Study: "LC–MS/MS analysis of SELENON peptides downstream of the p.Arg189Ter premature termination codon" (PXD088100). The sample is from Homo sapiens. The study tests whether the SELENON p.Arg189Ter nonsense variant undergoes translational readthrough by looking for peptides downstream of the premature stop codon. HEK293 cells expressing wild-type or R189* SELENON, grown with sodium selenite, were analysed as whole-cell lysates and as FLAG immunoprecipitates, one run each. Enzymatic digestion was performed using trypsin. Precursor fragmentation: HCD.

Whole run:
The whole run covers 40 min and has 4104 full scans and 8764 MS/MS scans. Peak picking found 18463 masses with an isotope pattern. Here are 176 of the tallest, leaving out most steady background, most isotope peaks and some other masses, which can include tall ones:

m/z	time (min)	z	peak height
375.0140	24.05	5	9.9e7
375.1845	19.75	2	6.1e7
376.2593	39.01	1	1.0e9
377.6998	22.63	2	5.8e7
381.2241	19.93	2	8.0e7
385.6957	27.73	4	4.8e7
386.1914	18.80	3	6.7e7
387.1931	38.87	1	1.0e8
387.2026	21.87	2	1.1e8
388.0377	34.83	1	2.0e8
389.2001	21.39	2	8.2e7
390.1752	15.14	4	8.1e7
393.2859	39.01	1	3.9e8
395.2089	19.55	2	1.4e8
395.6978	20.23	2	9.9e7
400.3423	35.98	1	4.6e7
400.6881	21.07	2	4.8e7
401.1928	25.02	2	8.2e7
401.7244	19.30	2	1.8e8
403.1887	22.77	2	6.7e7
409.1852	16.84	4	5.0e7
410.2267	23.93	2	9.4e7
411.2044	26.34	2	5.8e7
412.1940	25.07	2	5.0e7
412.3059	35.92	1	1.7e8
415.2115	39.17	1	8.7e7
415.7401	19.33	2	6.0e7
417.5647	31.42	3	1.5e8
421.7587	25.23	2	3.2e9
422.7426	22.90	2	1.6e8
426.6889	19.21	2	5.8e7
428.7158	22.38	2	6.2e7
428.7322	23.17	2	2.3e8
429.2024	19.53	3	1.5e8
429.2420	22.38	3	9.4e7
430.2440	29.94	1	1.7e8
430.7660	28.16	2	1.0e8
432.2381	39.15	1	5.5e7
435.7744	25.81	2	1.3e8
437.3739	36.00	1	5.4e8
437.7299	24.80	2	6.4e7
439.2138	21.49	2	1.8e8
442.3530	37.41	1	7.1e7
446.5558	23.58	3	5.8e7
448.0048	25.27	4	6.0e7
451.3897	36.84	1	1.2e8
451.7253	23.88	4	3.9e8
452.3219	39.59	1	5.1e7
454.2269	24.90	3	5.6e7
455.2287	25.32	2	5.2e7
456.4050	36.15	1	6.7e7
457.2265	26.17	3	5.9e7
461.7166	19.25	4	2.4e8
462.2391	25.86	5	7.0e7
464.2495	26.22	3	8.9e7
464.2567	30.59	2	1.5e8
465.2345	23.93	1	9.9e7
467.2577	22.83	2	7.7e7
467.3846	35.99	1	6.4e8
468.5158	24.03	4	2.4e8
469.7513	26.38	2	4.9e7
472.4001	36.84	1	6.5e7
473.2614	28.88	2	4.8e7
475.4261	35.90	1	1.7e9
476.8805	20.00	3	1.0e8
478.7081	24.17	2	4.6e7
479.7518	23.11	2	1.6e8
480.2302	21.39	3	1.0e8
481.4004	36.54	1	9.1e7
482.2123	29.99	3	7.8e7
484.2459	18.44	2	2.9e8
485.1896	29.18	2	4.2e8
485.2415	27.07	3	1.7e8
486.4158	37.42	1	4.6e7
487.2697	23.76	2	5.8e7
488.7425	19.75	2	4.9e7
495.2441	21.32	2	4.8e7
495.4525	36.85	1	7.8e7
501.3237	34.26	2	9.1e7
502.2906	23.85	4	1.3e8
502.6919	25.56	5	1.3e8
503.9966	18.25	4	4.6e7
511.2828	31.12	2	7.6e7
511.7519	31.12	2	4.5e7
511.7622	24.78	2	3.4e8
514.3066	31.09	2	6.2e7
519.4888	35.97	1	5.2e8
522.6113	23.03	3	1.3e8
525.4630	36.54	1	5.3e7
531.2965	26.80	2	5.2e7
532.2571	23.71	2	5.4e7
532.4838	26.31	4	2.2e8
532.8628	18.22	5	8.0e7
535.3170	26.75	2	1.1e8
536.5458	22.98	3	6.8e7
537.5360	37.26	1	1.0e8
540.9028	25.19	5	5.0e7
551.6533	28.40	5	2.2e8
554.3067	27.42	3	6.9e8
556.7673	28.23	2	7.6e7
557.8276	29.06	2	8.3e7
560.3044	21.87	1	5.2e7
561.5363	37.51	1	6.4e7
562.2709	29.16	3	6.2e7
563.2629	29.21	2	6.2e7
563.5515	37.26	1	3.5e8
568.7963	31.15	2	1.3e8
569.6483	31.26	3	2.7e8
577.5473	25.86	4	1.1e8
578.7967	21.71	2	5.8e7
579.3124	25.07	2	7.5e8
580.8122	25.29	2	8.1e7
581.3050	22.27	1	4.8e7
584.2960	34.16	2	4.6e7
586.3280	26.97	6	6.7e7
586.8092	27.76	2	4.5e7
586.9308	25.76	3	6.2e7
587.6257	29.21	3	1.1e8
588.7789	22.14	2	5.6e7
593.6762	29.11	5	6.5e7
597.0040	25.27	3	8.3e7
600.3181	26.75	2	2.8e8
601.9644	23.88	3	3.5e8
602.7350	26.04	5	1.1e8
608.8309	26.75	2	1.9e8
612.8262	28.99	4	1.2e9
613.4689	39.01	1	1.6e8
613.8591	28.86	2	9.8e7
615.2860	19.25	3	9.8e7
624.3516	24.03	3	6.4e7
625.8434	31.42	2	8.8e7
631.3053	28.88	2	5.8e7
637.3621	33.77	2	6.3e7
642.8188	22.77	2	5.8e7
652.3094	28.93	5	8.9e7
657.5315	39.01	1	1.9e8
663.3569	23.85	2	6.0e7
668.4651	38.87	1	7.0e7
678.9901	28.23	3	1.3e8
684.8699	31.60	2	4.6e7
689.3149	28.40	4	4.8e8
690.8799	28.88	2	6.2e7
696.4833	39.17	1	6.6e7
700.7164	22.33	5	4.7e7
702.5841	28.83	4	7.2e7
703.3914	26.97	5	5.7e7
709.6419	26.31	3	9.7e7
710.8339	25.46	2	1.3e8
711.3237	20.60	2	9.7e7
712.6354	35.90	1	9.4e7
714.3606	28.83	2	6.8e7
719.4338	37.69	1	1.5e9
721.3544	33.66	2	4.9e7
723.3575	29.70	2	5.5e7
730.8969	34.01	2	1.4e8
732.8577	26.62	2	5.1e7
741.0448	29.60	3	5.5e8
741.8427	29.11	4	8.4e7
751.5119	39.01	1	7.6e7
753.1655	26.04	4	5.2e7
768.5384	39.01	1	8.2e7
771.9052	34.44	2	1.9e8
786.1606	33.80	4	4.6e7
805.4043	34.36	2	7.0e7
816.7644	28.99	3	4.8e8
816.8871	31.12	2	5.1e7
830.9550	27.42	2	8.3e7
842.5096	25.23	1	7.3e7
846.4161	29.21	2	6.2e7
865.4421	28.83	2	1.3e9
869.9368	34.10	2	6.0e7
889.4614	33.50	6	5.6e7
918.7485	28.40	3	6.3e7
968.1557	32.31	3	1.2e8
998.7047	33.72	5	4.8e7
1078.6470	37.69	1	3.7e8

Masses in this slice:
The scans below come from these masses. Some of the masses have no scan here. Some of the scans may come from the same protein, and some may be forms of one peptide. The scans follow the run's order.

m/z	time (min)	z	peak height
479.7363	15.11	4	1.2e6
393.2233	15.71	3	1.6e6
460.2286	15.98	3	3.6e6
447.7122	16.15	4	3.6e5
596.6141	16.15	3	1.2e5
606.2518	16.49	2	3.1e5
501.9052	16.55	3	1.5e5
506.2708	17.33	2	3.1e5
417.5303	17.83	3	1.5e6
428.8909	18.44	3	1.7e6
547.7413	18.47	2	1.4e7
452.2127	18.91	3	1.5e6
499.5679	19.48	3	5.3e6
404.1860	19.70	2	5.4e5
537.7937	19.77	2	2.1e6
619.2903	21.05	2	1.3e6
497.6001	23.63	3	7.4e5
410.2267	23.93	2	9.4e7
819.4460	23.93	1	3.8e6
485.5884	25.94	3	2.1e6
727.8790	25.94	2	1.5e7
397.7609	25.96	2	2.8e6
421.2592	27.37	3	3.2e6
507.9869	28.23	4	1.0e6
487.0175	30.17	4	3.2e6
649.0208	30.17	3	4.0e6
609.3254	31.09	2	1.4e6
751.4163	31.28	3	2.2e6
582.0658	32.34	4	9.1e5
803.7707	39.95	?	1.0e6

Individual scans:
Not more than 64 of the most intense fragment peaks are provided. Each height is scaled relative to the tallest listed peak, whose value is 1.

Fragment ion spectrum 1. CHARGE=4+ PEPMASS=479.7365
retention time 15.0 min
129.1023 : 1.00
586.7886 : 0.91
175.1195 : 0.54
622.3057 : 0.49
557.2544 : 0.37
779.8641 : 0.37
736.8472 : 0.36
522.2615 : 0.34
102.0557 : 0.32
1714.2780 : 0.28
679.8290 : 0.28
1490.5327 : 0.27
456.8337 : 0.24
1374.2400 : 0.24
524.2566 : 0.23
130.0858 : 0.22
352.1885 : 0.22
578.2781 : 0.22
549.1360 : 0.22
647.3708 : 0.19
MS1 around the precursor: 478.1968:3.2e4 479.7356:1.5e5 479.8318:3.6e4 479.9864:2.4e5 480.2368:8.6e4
Best match: KTQSNNAENKRPEEDR
ID confidence: good
Runners-up: none found
Protein: Serine/threonine-protein kinase MARK2 (MARK2, Q7KZI7)
Peak annotations: {"102.0557": "E immonium", "175.1195": "y1", "522.2615": "y8++", "578.2781": "y9-NH3++", "586.7886": "y9++", "622.3057": "y10++", "779.8641": "y13++"}

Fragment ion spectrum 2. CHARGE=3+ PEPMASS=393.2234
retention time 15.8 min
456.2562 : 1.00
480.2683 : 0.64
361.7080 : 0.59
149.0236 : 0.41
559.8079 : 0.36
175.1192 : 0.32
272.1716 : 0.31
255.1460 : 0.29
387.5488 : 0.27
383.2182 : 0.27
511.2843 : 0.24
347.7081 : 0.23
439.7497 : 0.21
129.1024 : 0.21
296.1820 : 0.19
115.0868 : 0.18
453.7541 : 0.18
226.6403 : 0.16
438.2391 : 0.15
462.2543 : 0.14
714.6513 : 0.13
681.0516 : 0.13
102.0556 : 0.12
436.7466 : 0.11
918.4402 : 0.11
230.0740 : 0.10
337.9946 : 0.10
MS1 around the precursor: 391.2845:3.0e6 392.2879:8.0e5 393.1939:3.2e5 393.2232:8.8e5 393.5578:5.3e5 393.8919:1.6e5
Best match: RRPSPQPSPR
ID confidence: good
Runners-up: none found
Protein: Serine/arginine repetitive matrix protein 2 (SRRM2, Q9UQ35)
Peak annotations: {"175.1192": "y1", "255.1460": "y2-NH3", "272.1716": "y2", "296.1820": "b2-NH3", "361.7080": "b6++", "387.5488": "parent-NH3+++", "438.2391": "y4-H2O", "453.7541": "b8++", "456.2562": "y4", "480.2683": "b4-NH3", "511.2843": "y9++"}

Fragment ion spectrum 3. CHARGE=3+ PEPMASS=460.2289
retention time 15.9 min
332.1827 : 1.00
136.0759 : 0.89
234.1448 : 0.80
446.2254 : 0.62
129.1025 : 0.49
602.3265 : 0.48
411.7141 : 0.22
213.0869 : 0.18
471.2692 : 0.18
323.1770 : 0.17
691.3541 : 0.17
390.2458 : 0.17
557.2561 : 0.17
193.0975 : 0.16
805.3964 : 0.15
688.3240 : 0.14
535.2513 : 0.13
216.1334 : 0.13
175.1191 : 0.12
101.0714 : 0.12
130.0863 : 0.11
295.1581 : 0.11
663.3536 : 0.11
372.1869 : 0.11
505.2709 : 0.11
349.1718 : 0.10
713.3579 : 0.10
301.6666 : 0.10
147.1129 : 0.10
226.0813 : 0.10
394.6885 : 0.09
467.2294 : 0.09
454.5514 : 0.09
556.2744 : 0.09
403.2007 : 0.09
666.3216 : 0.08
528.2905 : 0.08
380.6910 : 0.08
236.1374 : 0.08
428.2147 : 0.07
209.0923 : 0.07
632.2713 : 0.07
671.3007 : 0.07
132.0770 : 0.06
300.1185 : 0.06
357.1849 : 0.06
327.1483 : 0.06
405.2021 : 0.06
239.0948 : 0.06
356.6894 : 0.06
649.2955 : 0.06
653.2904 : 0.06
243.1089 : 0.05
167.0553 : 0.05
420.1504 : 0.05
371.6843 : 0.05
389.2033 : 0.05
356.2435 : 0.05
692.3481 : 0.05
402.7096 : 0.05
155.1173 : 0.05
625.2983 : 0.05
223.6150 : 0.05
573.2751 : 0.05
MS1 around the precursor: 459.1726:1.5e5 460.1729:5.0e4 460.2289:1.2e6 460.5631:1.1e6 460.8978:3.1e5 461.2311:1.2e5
Best match: RKADGYNQPDSK
ID confidence: firm
Runners-up: none found
Protein: Heterogeneous nuclear ribonucleoprotein R (HNRNPR, O43390) (or a close relative)
Peak annotations: {"101.0714": "Q immonium", "129.1025": "y1-H2O", "130.0863": "y1-NH3", "136.0759": "Y immonium", "147.1129": "y1", "213.0869": "internal PD", "216.1334": "y2-H2O", "223.6150": "y4++", "234.1448": "y2", "236.1374": "b4++", "243.1089": "internal NQ", "300.1185": "internal PDS", "349.1718": "y3", "356.2435": "b3", "372.1869": "internal KADG", "394.6885": "b7-NH3++", "403.2007": "b7++", "428.2147": "y4-H2O", "446.2254": "y4", "454.5514": "parent-NH3+++", "467.2294": "b8++", "471.2692": "b4", "528.2905": "b5", "556.2744": "y5-H2O", "557.2561": "y5-NH3", "573.2751": "b10++", "663.3536": "a6", "671.3007": "y6-NH3", "688.3240": "y6", "691.3541": "b6", "805.3964": "b7"}

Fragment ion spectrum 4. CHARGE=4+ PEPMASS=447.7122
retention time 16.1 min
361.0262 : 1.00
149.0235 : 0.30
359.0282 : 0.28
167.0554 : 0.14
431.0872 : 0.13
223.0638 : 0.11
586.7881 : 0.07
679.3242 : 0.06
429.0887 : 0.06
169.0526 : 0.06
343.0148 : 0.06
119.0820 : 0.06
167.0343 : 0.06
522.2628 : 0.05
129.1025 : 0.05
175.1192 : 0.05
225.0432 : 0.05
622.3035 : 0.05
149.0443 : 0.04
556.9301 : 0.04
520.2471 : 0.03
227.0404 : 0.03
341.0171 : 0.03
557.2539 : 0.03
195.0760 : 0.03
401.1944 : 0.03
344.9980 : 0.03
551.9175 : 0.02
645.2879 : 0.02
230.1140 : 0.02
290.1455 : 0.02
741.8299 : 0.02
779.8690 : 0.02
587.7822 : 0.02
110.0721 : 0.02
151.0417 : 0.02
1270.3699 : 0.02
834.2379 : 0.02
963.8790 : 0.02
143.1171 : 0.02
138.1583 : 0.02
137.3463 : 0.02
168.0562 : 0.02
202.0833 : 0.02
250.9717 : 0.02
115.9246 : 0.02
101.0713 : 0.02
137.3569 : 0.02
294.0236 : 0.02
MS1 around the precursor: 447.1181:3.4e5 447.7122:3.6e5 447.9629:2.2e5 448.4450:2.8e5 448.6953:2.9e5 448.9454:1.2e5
Compared with scan 1, the neutral mass is about 128.10 Da lighter. Shared peaks include that scan's y1, y8++, y9++, y10++ and y13++.
Best match: TQSNNAENKRPEEDR
ID confidence: good
Runners-up: none found
Protein: Serine/threonine-protein kinase MARK2 (MARK2, Q7KZI7)
Peak annotations: {"101.0713": "Q immonium", "175.1192": "y1", "230.1140": "b2", "290.1455": "y2", "401.1944": "y6++", "520.2471": "y13+++", "522.2628": "y8++", "586.7881": "y9++", "622.3035": "y10++", "645.2879": "y5", "679.3242": "y11++", "779.8690": "y13++"}

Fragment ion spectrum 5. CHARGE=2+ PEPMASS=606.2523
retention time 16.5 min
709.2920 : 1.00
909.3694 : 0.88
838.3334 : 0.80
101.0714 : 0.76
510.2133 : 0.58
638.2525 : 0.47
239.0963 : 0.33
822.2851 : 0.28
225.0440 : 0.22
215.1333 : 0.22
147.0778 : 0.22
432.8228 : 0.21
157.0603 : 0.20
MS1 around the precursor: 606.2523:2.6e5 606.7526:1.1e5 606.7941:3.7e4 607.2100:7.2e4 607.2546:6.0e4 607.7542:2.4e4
Best match: SSQAEAC(+57.02)SESR
ID confidence: good
Runners-up: none found
Protein: Denticleless protein homolog (DTL, Q9NZJ0)
Peak annotations: {"101.0714": "Q immonium", "147.0778": "a2", "157.0603": "b2-H2O", "510.2133": "y9-H2O++", "638.2525": "y5", "709.2920": "y6", "838.3334": "y7", "909.3694": "y8"}

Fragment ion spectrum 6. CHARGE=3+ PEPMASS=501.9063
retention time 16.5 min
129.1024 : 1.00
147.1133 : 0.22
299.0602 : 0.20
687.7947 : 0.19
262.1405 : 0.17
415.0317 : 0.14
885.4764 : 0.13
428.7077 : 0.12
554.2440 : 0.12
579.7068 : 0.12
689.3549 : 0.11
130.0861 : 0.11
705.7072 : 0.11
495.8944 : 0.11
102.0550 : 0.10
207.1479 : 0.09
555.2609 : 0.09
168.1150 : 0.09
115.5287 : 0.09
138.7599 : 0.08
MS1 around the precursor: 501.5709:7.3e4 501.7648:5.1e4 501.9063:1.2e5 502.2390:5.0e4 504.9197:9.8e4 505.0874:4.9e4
Best match: KGSSATDSSKYEDK via the M+1 peak
ID confidence: good
Runners-up: none found
Protein: PWWP domain-containing protein 2A (PWWP2A, Q96N64)
Peak annotations: {"102.0550": "E immonium", "129.1024": "y1-H2O", "130.0861": "y1-NH3", "147.1133": "y1", "168.1150": "b2-H2O", "262.1405": "y2", "428.7077": "y7++", "495.8944": "parent-NH3+++", "554.2440": "y4"}

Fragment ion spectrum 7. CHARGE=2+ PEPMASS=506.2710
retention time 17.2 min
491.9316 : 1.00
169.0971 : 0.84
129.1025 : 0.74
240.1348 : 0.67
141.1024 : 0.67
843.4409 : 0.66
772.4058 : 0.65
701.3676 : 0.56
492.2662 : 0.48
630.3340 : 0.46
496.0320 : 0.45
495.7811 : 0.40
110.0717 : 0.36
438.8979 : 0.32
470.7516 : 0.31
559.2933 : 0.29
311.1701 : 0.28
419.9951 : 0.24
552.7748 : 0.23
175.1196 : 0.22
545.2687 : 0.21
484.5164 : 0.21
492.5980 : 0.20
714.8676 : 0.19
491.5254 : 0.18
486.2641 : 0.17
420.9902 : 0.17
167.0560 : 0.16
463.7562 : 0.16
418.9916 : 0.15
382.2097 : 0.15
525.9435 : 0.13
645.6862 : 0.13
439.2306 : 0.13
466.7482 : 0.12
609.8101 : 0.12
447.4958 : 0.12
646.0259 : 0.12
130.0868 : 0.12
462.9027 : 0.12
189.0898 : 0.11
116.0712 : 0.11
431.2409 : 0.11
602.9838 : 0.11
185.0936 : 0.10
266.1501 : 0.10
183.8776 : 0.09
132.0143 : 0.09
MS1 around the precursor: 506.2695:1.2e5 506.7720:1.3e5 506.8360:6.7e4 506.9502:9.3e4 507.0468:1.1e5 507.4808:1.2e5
Best match: APAAAAQGQAR
ID confidence: firm
Runners-up: none found
Protein: RNA-binding E3 ubiquitin-protein ligase MEX3C (MEX3C, Q5U5Q3)
Peak annotations: {"141.1024": "a2", "169.0971": "b2", "175.1196": "y1", "240.1348": "b3", "311.1701": "b4", "382.2097": "b5", "431.2409": "y4", "470.7516": "y10++", "559.2933": "y5", "630.3340": "y6", "701.3676": "y7", "772.4058": "y8", "843.4409": "y9"}

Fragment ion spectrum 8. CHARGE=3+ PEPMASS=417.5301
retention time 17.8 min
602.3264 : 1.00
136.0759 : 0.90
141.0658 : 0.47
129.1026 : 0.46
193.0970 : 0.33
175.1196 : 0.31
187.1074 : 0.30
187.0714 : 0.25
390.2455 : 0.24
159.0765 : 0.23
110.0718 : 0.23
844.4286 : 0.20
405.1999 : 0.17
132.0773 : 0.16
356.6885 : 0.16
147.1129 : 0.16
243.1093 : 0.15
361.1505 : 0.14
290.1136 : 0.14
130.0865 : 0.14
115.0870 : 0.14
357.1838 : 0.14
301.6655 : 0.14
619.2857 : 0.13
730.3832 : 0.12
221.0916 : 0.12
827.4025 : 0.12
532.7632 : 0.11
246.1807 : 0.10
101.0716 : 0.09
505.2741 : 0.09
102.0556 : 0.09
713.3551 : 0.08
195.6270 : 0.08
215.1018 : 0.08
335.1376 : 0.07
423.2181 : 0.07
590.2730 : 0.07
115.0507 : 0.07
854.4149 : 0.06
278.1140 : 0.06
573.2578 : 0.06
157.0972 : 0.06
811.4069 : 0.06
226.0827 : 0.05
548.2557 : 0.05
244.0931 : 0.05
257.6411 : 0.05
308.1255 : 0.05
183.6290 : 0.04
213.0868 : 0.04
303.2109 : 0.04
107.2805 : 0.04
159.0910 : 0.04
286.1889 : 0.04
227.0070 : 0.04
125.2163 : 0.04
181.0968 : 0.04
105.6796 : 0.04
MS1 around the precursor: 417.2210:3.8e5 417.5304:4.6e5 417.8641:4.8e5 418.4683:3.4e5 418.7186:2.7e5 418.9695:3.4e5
Best match: ADGYNQPDSKR
ID confidence: firm
Runners-up: none found
Protein: Heterogeneous nuclear ribonucleoprotein R (HNRNPR, O43390) (or a close relative)
Peak annotations: {"101.0716": "Q immonium", "136.0759": "Y immonium", "159.0765": "a2", "175.1196": "y1", "187.0714": "b2", "193.0970": "internal GY-CO", "195.6270": "y3++", "213.0868": "internal PD", "221.0916": "internal GY", "226.0827": "b3-H2O", "243.1093": "internal NQ", "244.0931": "b3", "278.1140": "internal YN", "286.1889": "y2-NH3", "301.6655": "y5++", "303.2109": "y2", "335.1376": "internal GYN", "356.6885": "y6-H2O++", "357.1838": "y6-NH3++", "390.2455": "y3", "505.2741": "y4", "532.7632": "y9++", "590.2730": "y10++", "602.3264": "y5", "713.3551": "y6-NH3", "730.3832": "y6", "827.4025": "y7-NH3", "844.4286": "y7"}

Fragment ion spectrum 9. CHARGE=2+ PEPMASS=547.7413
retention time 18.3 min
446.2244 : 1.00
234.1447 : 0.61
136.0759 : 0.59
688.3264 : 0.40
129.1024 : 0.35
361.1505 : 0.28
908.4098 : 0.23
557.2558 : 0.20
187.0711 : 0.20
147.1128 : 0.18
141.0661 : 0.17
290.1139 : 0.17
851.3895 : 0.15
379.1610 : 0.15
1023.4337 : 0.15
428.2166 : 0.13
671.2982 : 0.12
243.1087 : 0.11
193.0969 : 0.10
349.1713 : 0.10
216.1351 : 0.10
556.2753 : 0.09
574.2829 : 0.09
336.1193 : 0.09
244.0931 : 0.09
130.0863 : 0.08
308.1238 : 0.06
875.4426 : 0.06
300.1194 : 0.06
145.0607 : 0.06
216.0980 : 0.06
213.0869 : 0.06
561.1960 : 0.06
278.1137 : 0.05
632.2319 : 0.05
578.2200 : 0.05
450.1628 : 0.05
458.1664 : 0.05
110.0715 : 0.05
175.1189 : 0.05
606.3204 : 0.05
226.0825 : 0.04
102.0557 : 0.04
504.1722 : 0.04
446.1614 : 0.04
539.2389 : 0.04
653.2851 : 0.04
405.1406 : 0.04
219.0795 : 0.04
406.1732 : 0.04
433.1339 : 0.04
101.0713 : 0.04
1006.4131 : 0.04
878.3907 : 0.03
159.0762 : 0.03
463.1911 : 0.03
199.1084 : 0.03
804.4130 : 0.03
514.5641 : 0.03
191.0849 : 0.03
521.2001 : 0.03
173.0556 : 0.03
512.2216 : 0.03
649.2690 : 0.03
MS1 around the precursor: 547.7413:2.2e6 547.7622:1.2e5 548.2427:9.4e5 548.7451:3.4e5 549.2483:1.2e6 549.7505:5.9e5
Compared with scan 8, the neutral mass is about 156.10 Da lighter. Recurring here: that scan's b2 and b3. Moved by the same mass: scan 8's y2 to 147.1128 (y1 here), y3 to 234.1447 (y2 here), y4 to 349.1713 (y3 here), y5 to 446.2244 (y4 here), y6 to 574.2829 (y5 here).
Best match: ADGYNQPDSK
ID confidence: firm
Runners-up: none found
Protein: Heterogeneous nuclear ribonucleoprotein R (HNRNPR, O43390) (or a close relative)
Peak annotations: {"101.0713": "Q immonium", "129.1024": "y1-H2O", "130.0863": "y1-NH3", "136.0759": "Y immonium", "145.0607": "internal DG-CO", "147.1128": "y1", "159.0762": "a2", "173.0556": "internal DG", "187.0711": "b2", "213.0869": "internal PD", "216.0980": "a3", "216.1351": "y2-H2O", "226.0825": "b3-H2O", "234.1447": "y2", "243.1087": "internal NQ", "244.0931": "b3", "278.1137": "internal YN", "300.1194": "internal PDS", "336.1193": "internal DGY", "349.1713": "y3", "406.1732": "internal YNQ", "428.2166": "y4-H2O", "446.2244": "y4", "450.1628": "internal DGYN", "463.1911": "internal GYNQ", "504.1722": "b5-NH3", "512.2216": "y9++", "521.2001": "b5", "556.2753": "y5-H2O", "557.2558": "y5-NH3", "574.2829": "y5", "632.2319": "b6-NH3", "671.2982": "y6-NH3", "688.3264": "y6", "851.3895": "y7", "908.4098": "y8", "1006.4131": "y9-NH3", "1023.4337": "y9"}

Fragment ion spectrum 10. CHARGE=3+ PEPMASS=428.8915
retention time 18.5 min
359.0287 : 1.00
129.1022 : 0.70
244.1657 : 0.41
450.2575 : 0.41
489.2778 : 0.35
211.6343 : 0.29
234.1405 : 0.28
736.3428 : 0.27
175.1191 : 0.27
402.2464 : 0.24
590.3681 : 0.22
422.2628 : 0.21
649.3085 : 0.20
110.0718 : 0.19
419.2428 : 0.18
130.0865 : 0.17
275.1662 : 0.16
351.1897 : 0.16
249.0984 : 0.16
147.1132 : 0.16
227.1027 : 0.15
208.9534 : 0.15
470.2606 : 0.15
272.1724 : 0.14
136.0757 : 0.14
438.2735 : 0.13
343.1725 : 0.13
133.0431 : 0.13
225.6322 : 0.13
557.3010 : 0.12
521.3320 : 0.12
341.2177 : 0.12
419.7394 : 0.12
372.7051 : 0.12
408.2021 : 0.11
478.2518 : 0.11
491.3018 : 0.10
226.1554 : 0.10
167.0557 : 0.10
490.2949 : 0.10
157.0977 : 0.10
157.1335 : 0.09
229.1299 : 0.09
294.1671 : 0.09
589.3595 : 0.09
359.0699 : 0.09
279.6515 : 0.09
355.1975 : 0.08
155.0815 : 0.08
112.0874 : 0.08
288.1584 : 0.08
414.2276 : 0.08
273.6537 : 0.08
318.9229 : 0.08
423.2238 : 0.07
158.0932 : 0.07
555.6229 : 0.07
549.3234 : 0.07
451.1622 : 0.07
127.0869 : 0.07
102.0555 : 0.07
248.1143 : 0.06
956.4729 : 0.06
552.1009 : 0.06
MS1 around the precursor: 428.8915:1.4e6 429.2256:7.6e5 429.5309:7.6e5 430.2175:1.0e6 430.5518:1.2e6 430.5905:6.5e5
Best match: RHGVVSC(+57.02)SGVAR
ID confidence: firm
Runners-up: none found
Protein: Major centromere autoantigen B (CENPB, P07199)
Peak annotations: {"110.0718": "H immonium", "112.0874": "R-NH3 immonium", "133.0431": "C(cam) immonium", "158.0932": "y1-NH3", "175.1191": "y1", "225.6322": "b4++", "229.1299": "y2-NH3", "275.1662": "b5++", "294.1671": "b2", "351.1897": "b3", "402.2464": "y4", "422.2628": "a4", "450.2575": "b4", "489.2778": "y5", "521.3320": "a5", "549.3234": "b5", "649.3085": "y6", "736.3428": "y7"}

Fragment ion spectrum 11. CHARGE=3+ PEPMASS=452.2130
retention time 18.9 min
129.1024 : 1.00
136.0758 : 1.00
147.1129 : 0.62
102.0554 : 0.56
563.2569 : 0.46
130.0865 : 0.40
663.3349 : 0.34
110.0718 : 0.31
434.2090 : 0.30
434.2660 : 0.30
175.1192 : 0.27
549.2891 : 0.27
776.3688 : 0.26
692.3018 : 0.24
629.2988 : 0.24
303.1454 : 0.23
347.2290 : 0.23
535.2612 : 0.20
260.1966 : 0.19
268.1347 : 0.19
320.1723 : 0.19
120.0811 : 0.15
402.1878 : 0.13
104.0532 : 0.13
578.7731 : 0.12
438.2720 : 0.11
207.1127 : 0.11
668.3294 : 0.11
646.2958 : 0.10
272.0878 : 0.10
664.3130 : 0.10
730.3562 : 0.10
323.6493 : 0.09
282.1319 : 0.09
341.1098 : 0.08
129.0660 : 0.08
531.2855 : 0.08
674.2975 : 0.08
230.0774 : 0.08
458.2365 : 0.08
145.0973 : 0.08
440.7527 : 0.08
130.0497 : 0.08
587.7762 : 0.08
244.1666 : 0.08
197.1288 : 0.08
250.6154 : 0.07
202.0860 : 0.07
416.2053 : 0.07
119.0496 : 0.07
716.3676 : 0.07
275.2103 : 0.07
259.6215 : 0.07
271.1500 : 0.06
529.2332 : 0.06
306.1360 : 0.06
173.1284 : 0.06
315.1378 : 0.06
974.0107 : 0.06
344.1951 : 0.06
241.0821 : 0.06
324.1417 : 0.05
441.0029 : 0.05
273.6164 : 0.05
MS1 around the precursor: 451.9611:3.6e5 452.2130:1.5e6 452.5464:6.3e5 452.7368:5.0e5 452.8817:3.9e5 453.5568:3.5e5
Best match: YRNEENDSSLK
ID confidence: firm
Runners-up: none found
Protein: PWWP domain-containing protein 2A (PWWP2A, Q96N64)
Peak annotations: {"102.0554": "E immonium", "129.1024": "y1-H2O", "130.0865": "y1-NH3", "136.0758": "Y immonium", "147.1129": "y1", "230.0774": "internal ND", "260.1966": "y2", "271.1500": "internal RN", "273.6164": "b4-NH3++", "282.1319": "b4++", "303.1454": "b2-NH3", "320.1723": "b2", "347.2290": "y3", "416.2053": "b3-H2O", "434.2090": "b3", "434.2660": "y4", "529.2332": "internal RNEE", "535.2612": "a4", "549.2891": "y5", "563.2569": "b4", "587.7762": "y10-NH3++", "646.2958": "y6-NH3", "663.3349": "y6", "674.2975": "b5-H2O", "692.3018": "b5"}
Another precursor seems to contribute: KFGNPGER [z=2] - y1 175.1192, y4 458.2365, y6 629.2988, b7 730.3562, y7 776.3688

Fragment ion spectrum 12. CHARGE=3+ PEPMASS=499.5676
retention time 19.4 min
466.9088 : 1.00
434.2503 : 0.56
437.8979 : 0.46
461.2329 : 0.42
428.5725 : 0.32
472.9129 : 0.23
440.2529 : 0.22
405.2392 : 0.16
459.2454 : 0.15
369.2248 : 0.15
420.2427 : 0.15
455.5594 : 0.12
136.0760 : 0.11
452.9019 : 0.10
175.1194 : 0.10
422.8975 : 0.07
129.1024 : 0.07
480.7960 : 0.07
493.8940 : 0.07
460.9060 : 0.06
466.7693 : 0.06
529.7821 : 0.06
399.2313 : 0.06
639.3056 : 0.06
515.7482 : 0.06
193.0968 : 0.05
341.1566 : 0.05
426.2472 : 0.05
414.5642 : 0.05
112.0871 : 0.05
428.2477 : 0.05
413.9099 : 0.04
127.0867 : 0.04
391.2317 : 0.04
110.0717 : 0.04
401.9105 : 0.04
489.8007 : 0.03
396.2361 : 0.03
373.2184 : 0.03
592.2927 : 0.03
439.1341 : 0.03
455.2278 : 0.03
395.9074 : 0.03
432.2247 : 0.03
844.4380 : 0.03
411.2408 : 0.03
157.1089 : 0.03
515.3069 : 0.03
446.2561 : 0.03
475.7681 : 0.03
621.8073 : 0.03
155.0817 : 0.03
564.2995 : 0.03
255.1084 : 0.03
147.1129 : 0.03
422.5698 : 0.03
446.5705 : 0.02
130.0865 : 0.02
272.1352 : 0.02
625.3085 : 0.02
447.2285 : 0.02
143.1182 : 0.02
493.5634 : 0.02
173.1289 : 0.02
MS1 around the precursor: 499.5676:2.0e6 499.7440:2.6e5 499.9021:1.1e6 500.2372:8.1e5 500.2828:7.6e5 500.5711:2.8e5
Best match: not identified

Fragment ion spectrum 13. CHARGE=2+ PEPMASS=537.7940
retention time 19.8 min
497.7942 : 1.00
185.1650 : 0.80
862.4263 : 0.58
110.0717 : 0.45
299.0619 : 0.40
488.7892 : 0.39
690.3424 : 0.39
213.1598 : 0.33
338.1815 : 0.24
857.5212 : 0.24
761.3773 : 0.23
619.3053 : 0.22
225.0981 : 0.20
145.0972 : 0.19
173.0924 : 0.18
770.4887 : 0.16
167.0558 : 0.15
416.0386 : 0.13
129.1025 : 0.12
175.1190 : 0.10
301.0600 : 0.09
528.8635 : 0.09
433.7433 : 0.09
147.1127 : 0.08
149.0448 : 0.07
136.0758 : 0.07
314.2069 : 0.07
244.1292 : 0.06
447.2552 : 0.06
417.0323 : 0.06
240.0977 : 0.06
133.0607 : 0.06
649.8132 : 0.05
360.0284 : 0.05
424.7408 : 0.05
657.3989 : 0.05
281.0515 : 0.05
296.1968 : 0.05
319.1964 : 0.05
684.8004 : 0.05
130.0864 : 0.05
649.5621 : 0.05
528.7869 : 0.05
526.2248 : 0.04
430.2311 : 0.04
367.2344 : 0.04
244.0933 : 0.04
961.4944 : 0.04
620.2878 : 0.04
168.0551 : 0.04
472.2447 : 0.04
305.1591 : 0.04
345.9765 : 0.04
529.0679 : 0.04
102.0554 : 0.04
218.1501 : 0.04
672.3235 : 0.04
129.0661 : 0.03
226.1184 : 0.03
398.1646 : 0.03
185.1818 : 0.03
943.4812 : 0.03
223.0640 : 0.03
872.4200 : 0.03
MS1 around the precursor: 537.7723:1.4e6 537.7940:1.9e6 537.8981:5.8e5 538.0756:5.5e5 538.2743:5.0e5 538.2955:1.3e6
Best match: LVTAAGDQTAK
ID confidence: firm
Runners-up: none found
Protein: Denticleless protein homolog (DTL, Q9NZJ0)
Peak annotations: {"129.1025": "y1-H2O", "130.0864": "y1-NH3", "147.1127": "y1", "185.1650": "a2", "213.1598": "b2", "218.1501": "y2", "226.1184": "internal TAA-H2O", "244.0933": "internal AGD", "244.1292": "internal TAA", "296.1968": "b3-H2O", "314.2069": "b3", "319.1964": "y3", "367.2344": "b4-H2O", "430.2311": "y4-NH3", "447.2552": "y4", "472.2447": "y10-H2O++", "528.7869": "parent-H2O++", "619.3053": "y6", "690.3424": "y7", "761.3773": "y8", "862.4263": "y9", "943.4812": "y10-H2O", "961.4944": "y10"}

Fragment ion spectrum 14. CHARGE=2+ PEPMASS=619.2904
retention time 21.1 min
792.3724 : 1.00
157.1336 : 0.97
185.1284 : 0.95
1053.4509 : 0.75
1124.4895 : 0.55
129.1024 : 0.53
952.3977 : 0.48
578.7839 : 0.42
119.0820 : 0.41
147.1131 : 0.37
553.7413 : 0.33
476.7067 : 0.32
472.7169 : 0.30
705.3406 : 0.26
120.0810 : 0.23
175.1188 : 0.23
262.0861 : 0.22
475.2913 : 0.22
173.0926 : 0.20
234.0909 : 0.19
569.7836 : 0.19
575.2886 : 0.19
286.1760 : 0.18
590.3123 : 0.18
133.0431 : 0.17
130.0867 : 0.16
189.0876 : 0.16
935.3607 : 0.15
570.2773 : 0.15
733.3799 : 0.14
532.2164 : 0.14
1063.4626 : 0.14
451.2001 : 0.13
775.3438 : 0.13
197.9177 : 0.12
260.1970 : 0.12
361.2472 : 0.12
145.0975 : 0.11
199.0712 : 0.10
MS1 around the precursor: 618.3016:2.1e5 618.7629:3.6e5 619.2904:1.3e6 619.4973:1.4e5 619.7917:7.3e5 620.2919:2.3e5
Best match: IATC(+57.02)SDDNTLK
ID confidence: firm
Runners-up: none found
Protein: Denticleless protein homolog (DTL, Q9NZJ0)
Peak annotations: {"129.1024": "y1-H2O", "130.0867": "y1-NH3", "133.0431": "C(cam) immonium", "145.0975": "internal AT-CO", "147.1131": "y1", "157.1336": "a2", "173.0926": "internal AT", "185.1284": "b2", "234.0909": "internal TC(+57.02)-CO", "260.1970": "y2", "262.0861": "internal TC(+57.02)", "286.1760": "b3", "361.2472": "y3", "475.2913": "y4", "476.7067": "y8++", "553.7413": "y10-H2O++", "590.3123": "y5", "705.3406": "y6", "775.3438": "y7-NH3", "792.3724": "y7", "952.3977": "y8", "1053.4509": "y9", "1124.4895": "y10"}

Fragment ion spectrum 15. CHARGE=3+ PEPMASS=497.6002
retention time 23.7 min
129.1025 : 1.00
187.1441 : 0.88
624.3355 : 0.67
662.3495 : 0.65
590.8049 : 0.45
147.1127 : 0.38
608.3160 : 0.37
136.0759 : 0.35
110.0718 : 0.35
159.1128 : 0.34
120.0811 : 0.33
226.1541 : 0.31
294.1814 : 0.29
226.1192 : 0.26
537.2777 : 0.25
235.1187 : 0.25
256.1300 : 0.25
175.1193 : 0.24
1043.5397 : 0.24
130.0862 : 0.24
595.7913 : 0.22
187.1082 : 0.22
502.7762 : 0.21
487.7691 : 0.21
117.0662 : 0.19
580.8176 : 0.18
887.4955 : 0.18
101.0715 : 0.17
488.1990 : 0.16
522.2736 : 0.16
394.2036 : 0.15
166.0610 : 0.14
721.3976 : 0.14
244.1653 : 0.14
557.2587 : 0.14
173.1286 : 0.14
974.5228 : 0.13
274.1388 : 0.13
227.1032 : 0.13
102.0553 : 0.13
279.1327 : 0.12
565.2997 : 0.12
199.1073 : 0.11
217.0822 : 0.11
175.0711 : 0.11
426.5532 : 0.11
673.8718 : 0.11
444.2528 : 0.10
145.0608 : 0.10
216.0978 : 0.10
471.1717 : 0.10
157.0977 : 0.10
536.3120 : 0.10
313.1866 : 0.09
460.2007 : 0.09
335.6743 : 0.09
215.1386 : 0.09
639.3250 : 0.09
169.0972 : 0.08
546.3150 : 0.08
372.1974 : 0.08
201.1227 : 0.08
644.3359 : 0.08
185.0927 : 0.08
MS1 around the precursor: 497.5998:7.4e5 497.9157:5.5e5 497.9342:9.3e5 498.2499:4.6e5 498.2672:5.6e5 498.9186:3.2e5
Best match: GSVSSVSPKPPSSFK
ID confidence: firm
Runners-up: none found
Protein: Denticleless protein homolog (DTL, Q9NZJ0)
Peak annotations: {"117.0662": "a2", "120.0811": "F immonium", "129.1025": "y1-H2O", "130.0862": "y1-NH3", "145.0608": "b2", "147.1127": "y1", "226.1192": "b3-H2O", "256.1300": "internal SVS-H2O", "274.1388": "internal SVS", "294.1814": "y2", "313.1866": "internal SPK", "444.2528": "y8++", "487.7691": "y9++", "565.2997": "y5", "580.8176": "y11++", "624.3355": "y12++", "644.3359": "y6-H2O", "662.3495": "y6", "673.8718": "y13++", "887.4955": "y8", "974.5228": "y9"}

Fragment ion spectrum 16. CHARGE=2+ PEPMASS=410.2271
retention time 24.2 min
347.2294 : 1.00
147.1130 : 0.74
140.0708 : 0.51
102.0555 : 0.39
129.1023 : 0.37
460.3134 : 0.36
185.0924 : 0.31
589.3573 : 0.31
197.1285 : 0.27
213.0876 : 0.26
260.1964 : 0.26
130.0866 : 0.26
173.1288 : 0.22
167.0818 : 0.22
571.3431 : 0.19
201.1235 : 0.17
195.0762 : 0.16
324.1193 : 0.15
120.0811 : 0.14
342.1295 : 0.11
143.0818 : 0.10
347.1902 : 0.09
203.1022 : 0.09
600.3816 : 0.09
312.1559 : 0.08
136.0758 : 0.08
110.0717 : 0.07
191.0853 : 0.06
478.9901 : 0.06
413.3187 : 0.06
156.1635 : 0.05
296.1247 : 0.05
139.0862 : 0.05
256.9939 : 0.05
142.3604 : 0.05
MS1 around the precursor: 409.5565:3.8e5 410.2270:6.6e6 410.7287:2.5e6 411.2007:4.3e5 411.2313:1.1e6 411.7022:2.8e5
Best match: ETEISLK
ID confidence: good
Runners-up: none found
Protein: PC4 and SFRS1-interacting protein (PSIP1, O75475) (or a close relative)
Peak annotations: {"102.0555": "a1", "129.1023": "y1-H2O", "130.0866": "y1-NH3", "147.1130": "y1", "173.1288": "internal IS-CO", "201.1235": "internal IS", "203.1022": "a2", "213.0876": "b2-H2O", "260.1964": "y2", "342.1295": "b3-H2O", "347.2294": "y3", "460.3134": "y4", "571.3431": "y5-H2O", "589.3573": "y5"}

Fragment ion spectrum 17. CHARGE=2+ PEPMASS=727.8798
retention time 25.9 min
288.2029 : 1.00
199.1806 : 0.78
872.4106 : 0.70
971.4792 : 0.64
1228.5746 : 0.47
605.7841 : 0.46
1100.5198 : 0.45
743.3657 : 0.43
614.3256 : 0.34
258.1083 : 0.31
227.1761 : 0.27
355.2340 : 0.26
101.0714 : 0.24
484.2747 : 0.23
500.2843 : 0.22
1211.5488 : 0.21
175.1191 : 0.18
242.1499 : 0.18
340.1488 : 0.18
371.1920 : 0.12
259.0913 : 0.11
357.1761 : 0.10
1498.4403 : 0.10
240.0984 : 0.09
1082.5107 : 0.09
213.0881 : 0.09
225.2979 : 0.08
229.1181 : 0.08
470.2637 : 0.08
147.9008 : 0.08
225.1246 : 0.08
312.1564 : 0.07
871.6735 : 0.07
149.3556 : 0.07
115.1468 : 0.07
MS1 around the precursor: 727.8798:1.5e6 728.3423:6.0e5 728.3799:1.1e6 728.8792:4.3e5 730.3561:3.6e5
Best match: IIQEVEENPDLR
ID confidence: firm
Runners-up: none found
Protein: Major centromere autoantigen B (CENPB, P07199)
Peak annotations: {"101.0714": "Q immonium", "175.1191": "y1", "199.1806": "a2", "213.0881": "internal PD", "227.1761": "b2", "229.1181": "internal EV", "240.0984": "internal QE-H2O", "242.1499": "internal IQ", "258.1083": "internal QE", "259.0913": "internal EE", "288.2029": "y2", "355.2340": "b3", "357.1761": "internal QEV", "371.1920": "internal IQE", "470.2637": "internal IQEV", "484.2747": "b4", "500.2843": "y4", "605.7841": "y10-H2O++", "614.3256": "y5", "743.3657": "y6", "872.4106": "y7", "971.4792": "y8", "1082.5107": "y9-H2O", "1100.5198": "y9", "1211.5488": "y10-NH3", "1228.5746": "y10"}

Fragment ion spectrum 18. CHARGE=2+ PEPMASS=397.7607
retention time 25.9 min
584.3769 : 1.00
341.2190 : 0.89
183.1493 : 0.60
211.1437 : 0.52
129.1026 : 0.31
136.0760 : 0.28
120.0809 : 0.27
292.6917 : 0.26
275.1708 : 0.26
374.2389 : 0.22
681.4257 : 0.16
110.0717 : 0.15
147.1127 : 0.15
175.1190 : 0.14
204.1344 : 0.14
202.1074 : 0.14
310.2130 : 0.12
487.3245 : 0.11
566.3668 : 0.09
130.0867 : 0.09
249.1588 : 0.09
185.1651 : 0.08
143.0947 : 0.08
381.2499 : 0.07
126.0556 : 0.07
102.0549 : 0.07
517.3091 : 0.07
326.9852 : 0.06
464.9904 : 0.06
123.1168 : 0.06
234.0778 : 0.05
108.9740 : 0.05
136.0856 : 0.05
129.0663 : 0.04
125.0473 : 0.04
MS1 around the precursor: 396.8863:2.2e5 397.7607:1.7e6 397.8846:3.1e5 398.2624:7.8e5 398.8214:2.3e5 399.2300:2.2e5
Best match: LPPLVAGK
ID confidence: firm
Runners-up: none found
Protein: Major centromere autoantigen B (CENPB, P07199)
Peak annotations: {"129.0663": "internal AG", "129.1026": "y1-H2O", "130.0867": "y1-NH3", "147.1127": "y1", "183.1493": "a2", "204.1344": "y2", "211.1437": "b2", "275.1708": "y3", "292.6917": "y6++", "310.2130": "internal PLV", "341.2190": "y7++", "374.2389": "y4", "381.2499": "internal PLVA", "487.3245": "y5", "584.3769": "y6", "681.4257": "y7"}

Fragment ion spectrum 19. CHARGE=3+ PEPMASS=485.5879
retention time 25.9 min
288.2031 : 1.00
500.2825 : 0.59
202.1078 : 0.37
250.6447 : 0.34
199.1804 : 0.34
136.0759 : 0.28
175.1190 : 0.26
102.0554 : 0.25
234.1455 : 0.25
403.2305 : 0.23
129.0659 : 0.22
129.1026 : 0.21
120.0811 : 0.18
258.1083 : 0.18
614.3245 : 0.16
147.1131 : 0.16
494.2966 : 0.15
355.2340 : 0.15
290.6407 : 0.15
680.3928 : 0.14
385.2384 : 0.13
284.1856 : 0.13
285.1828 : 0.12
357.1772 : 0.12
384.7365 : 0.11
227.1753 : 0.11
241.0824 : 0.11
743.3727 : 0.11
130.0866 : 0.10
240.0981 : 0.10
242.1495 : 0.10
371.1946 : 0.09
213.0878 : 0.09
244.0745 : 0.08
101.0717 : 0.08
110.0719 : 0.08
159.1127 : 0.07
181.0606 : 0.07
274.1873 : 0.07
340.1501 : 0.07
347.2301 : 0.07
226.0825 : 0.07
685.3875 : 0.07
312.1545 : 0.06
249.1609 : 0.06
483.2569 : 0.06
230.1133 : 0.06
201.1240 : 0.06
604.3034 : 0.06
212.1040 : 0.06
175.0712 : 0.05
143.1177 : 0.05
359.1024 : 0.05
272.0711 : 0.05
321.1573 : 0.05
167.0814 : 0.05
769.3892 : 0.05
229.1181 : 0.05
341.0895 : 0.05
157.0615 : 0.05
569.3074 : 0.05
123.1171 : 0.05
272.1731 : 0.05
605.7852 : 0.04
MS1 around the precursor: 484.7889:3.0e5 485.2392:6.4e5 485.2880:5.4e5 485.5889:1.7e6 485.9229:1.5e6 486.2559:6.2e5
Same neutral mass as scan 17, at another charge and at about the same time. The peaks in common include that scan's b2, b3, y1, y2, y4, y5 and y6.
Best match: IIQEVEENPDLR
ID confidence: firm
Runners-up: none found
Protein: Major centromere autoantigen B (CENPB, P07199)
Peak annotations: {"101.0717": "Q immonium", "102.0554": "E immonium", "175.1190": "y1", "199.1804": "a2", "227.1753": "b2", "250.6447": "y4++", "288.2031": "y2", "355.2340": "b3", "357.1772": "internal QEV", "371.1946": "internal IQE", "403.2305": "y3", "483.2569": "y4-NH3", "500.2825": "y4", "605.7852": "y10-H2O++", "614.3245": "y5", "743.3727": "y6"}

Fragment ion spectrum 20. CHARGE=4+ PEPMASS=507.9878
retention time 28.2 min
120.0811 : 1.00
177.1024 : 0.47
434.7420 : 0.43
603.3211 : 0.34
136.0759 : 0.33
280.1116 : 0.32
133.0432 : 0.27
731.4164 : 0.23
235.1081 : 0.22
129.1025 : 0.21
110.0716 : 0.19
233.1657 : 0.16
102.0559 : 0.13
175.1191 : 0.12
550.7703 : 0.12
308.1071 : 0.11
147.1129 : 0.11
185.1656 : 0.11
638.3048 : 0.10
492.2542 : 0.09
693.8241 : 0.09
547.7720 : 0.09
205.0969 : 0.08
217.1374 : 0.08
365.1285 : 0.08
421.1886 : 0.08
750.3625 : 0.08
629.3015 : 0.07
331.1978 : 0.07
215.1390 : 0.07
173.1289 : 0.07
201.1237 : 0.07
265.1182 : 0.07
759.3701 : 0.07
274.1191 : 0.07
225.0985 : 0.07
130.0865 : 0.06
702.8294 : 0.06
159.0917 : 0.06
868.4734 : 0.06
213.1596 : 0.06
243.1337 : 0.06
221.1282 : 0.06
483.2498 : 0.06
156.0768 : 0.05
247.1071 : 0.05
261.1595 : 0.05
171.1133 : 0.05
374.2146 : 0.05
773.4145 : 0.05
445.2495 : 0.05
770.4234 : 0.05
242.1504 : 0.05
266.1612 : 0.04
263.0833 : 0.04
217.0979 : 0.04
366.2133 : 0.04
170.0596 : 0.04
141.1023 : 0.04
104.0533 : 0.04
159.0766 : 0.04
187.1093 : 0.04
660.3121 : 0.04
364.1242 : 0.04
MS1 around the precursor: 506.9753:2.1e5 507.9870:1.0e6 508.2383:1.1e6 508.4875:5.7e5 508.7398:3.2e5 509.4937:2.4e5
Best match: GFC(+57.02)FLEYEDHKSAAQAR
ID confidence: firm
Runners-up: none found
Protein: Heterogeneous nuclear ribonucleoprotein R (HNRNPR, O43390)
Peak annotations: {"102.0559": "E immonium", "110.0716": "H immonium", "120.0811": "F immonium", "133.0432": "C(cam) immonium", "136.0759": "Y immonium", "159.0766": "internal SA", "175.1191": "y1", "177.1024": "a2", "205.0969": "b2", "215.1390": "internal LE-CO", "233.1657": "internal FL-CO", "243.1337": "internal LE", "261.1595": "internal FL", "266.1612": "internal HK", "280.1116": "internal FC(+57.02)-CO", "308.1071": "internal FC(+57.02)", "365.1285": "b3", "366.2133": "y7++", "374.2146": "y3", "421.1886": "internal C(+57.02)FL", "434.7420": "y8++", "445.2495": "y4", "483.2498": "y9-H2O++", "492.2542": "y9++", "547.7720": "y10-H2O++", "603.3211": "y6", "629.3015": "y11-H2O++", "638.3048": "y11++", "693.8241": "y12-H2O++", "702.8294": "y12++", "731.4164": "y7", "750.3625": "y13-H2O++", "759.3701": "y13++", "868.4734": "y8"}

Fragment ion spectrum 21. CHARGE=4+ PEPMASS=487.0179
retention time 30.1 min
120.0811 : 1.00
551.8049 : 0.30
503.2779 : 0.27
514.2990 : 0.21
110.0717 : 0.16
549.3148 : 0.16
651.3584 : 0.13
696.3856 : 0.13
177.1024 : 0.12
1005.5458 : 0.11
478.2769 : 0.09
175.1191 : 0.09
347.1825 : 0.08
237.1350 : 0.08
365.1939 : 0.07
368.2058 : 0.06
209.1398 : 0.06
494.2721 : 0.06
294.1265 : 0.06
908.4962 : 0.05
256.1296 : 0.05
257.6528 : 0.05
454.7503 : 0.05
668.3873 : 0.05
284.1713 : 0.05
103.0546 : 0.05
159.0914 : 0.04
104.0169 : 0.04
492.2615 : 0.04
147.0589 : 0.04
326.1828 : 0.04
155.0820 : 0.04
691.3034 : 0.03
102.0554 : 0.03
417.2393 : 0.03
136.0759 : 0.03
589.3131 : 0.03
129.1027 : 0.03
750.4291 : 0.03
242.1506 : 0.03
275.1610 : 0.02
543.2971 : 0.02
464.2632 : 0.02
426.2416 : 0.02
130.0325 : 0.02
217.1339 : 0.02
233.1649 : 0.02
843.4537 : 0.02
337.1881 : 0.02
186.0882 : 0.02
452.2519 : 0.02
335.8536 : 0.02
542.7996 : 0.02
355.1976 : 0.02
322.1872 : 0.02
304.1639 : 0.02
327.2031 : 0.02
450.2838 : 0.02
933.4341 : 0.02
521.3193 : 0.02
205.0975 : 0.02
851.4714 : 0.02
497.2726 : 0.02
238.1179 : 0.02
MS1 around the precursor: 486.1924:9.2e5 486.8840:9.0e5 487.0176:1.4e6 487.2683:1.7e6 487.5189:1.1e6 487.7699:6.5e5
Best match: HVQLAFFPPGTVHPLER
ID confidence: firm
Runners-up: none found
Protein: Major centromere autoantigen B (CENPB, P07199)
Peak annotations: {"102.0554": "E immonium", "110.0717": "H immonium", "120.0811": "F immonium", "155.0820": "internal PG", "175.1191": "y1", "209.1398": "a2", "237.1350": "b2", "238.1179": "internal PGT-H2O", "242.1506": "internal QL", "256.1296": "internal PGT", "257.6528": "y4++", "275.1610": "b5++", "304.1639": "y2", "326.1828": "y5++", "335.8536": "y9+++", "347.1825": "b3-H2O", "355.1976": "internal PGTV", "365.1939": "b3", "368.2058": "y10+++", "426.2416": "y7++", "450.2838": "a4", "452.2519": "internal PPGTV", "454.7503": "y8++", "478.2769": "b4", "494.2721": "y9-H2O++", "497.2726": "y4-NH3", "503.2779": "y9++", "514.2990": "y4", "521.3193": "a5", "542.7996": "y10-H2O++", "543.2971": "y10-NH3++", "549.3148": "b5", "551.8049": "y10++", "589.3131": "b11-H2O++", "651.3584": "y5", "668.3873": "a6", "696.3856": "b6", "750.4291": "y6", "843.4537": "b7", "851.4714": "y7", "908.4962": "y8", "1005.5458": "y9"}

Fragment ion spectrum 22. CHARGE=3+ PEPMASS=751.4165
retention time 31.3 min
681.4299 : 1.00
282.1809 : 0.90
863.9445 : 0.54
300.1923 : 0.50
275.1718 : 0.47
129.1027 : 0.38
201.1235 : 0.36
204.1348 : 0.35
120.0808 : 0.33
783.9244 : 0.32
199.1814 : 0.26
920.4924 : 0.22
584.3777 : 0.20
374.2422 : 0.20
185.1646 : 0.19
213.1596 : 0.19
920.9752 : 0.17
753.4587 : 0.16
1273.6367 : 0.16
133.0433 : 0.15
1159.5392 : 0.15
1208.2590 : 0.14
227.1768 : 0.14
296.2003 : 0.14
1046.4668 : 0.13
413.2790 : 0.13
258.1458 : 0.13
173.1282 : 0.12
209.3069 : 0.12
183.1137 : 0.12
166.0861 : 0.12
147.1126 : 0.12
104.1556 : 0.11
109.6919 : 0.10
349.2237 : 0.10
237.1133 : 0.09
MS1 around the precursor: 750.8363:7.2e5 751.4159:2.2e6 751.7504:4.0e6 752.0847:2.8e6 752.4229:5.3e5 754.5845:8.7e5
Compared with scan 18, the neutral mass is about 1457.72 Da heavier. The peaks in common include scan 18's y1, y2, y3, y4, y6 and y7.
Best match: LSVLLC(+57.02)ANADGSEKLPPLVAGK
ID confidence: firm
Runners-up: none found
Protein: Major centromere autoantigen B (CENPB, P07199)
Peak annotations: {"129.1027": "y1-H2O", "133.0433": "C(cam) immonium", "147.1126": "y1", "173.1282": "a2", "183.1137": "b2-H2O", "185.1646": "internal VL-CO", "199.1814": "internal LL-CO", "201.1235": "b2", "204.1348": "y2", "213.1596": "internal VL", "227.1768": "internal LL", "258.1458": "y3-NH3", "275.1718": "y3", "282.1809": "b3-H2O", "300.1923": "b3", "374.2422": "y4", "413.2790": "b4", "584.3777": "y6", "681.4299": "y7", "783.9244": "y16++", "863.9445": "y17++", "920.4924": "y18++"}

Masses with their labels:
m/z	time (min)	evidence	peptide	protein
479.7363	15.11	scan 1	KTQSNNAENKRPEEDR	MARK2
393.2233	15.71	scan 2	RRPSPQPSPR	SRRM2
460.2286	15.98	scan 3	RKADGYNQPDSK	HNRNPR (or a close relative)
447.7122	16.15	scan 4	TQSNNAENKRPEEDR	MARK2
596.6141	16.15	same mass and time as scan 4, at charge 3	TQSNNAENKRPEEDR	MARK2
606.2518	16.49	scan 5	SSQAEAC(+57.02)SESR	DTL
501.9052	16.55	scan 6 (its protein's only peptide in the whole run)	KGSSATDSSKYEDK via the M+1 peak	PWWP2A (rests on one peptide)
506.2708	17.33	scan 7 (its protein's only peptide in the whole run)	APAAAAQGQAR	MEX3C (rests on one peptide)
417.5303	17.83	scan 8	ADGYNQPDSKR	HNRNPR (or a close relative)
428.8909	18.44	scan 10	RHGVVSC(+57.02)SGVAR	CENPB
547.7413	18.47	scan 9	ADGYNQPDSK	HNRNPR (or a close relative)
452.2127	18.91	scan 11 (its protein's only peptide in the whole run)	YRNEENDSSLK	PWWP2A (rests on one peptide)
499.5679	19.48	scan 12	no label	-
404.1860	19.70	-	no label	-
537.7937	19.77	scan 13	LVTAAGDQTAK	DTL
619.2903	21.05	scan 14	IATC(+57.02)SDDNTLK	DTL
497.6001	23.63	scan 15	GSVSSVSPKPPSSFK	DTL
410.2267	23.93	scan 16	ETEISLK	PSIP1 (or a close relative)
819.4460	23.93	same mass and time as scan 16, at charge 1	ETEISLK	PSIP1 (or a close relative)
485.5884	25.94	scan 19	IIQEVEENPDLR	CENPB
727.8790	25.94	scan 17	IIQEVEENPDLR	CENPB
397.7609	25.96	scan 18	LPPLVAGK	CENPB
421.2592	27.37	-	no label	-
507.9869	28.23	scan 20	GFC(+57.02)FLEYEDHKSAAQAR	HNRNPR
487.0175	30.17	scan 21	HVQLAFFPPGTVHPLER	CENPB
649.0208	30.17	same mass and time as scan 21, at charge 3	HVQLAFFPPGTVHPLER	CENPB
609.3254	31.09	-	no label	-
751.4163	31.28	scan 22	LSVLLC(+57.02)ANADGSEKLPPLVAGK	CENPB
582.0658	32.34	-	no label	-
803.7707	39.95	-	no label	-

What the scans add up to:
- Scans 1 and 4: 2 peptides of Serine/threonine-protein kinase MARK2 (MARK2, Q7KZI7). These scans cover residues 426-441 of its 788 residues.
- Scans 3, 8, 9 and 20: 4 peptides of Heterogeneous nuclear ribonucleoprotein R (HNRNPR, O43390). These scans cover residues 290-306 and 573-585 of its 633 residues. 3 of the peptides could also come from a close relative.
- Scans 5, 13, 14 and 15: 4 peptides of Denticleless protein homolog (DTL, Q9NZJ0). These scans cover residues 113-123, 376-386, 484-498 and 538-548 of its 730 residues.
- Scans 6 and 11: 2 peptides of PWWP domain-containing protein 2A (PWWP2A, Q96N64). These scans cover residues 338-351 and 481-491 of its 755 residues.
- Scans 10, 17, 18, 19, 21 and 22: 5 peptides of Major centromere autoantigen B (CENPB, P07199). These scans cover residues 16-27, 129-140, 225-246 and 311-327 of its 599 residues.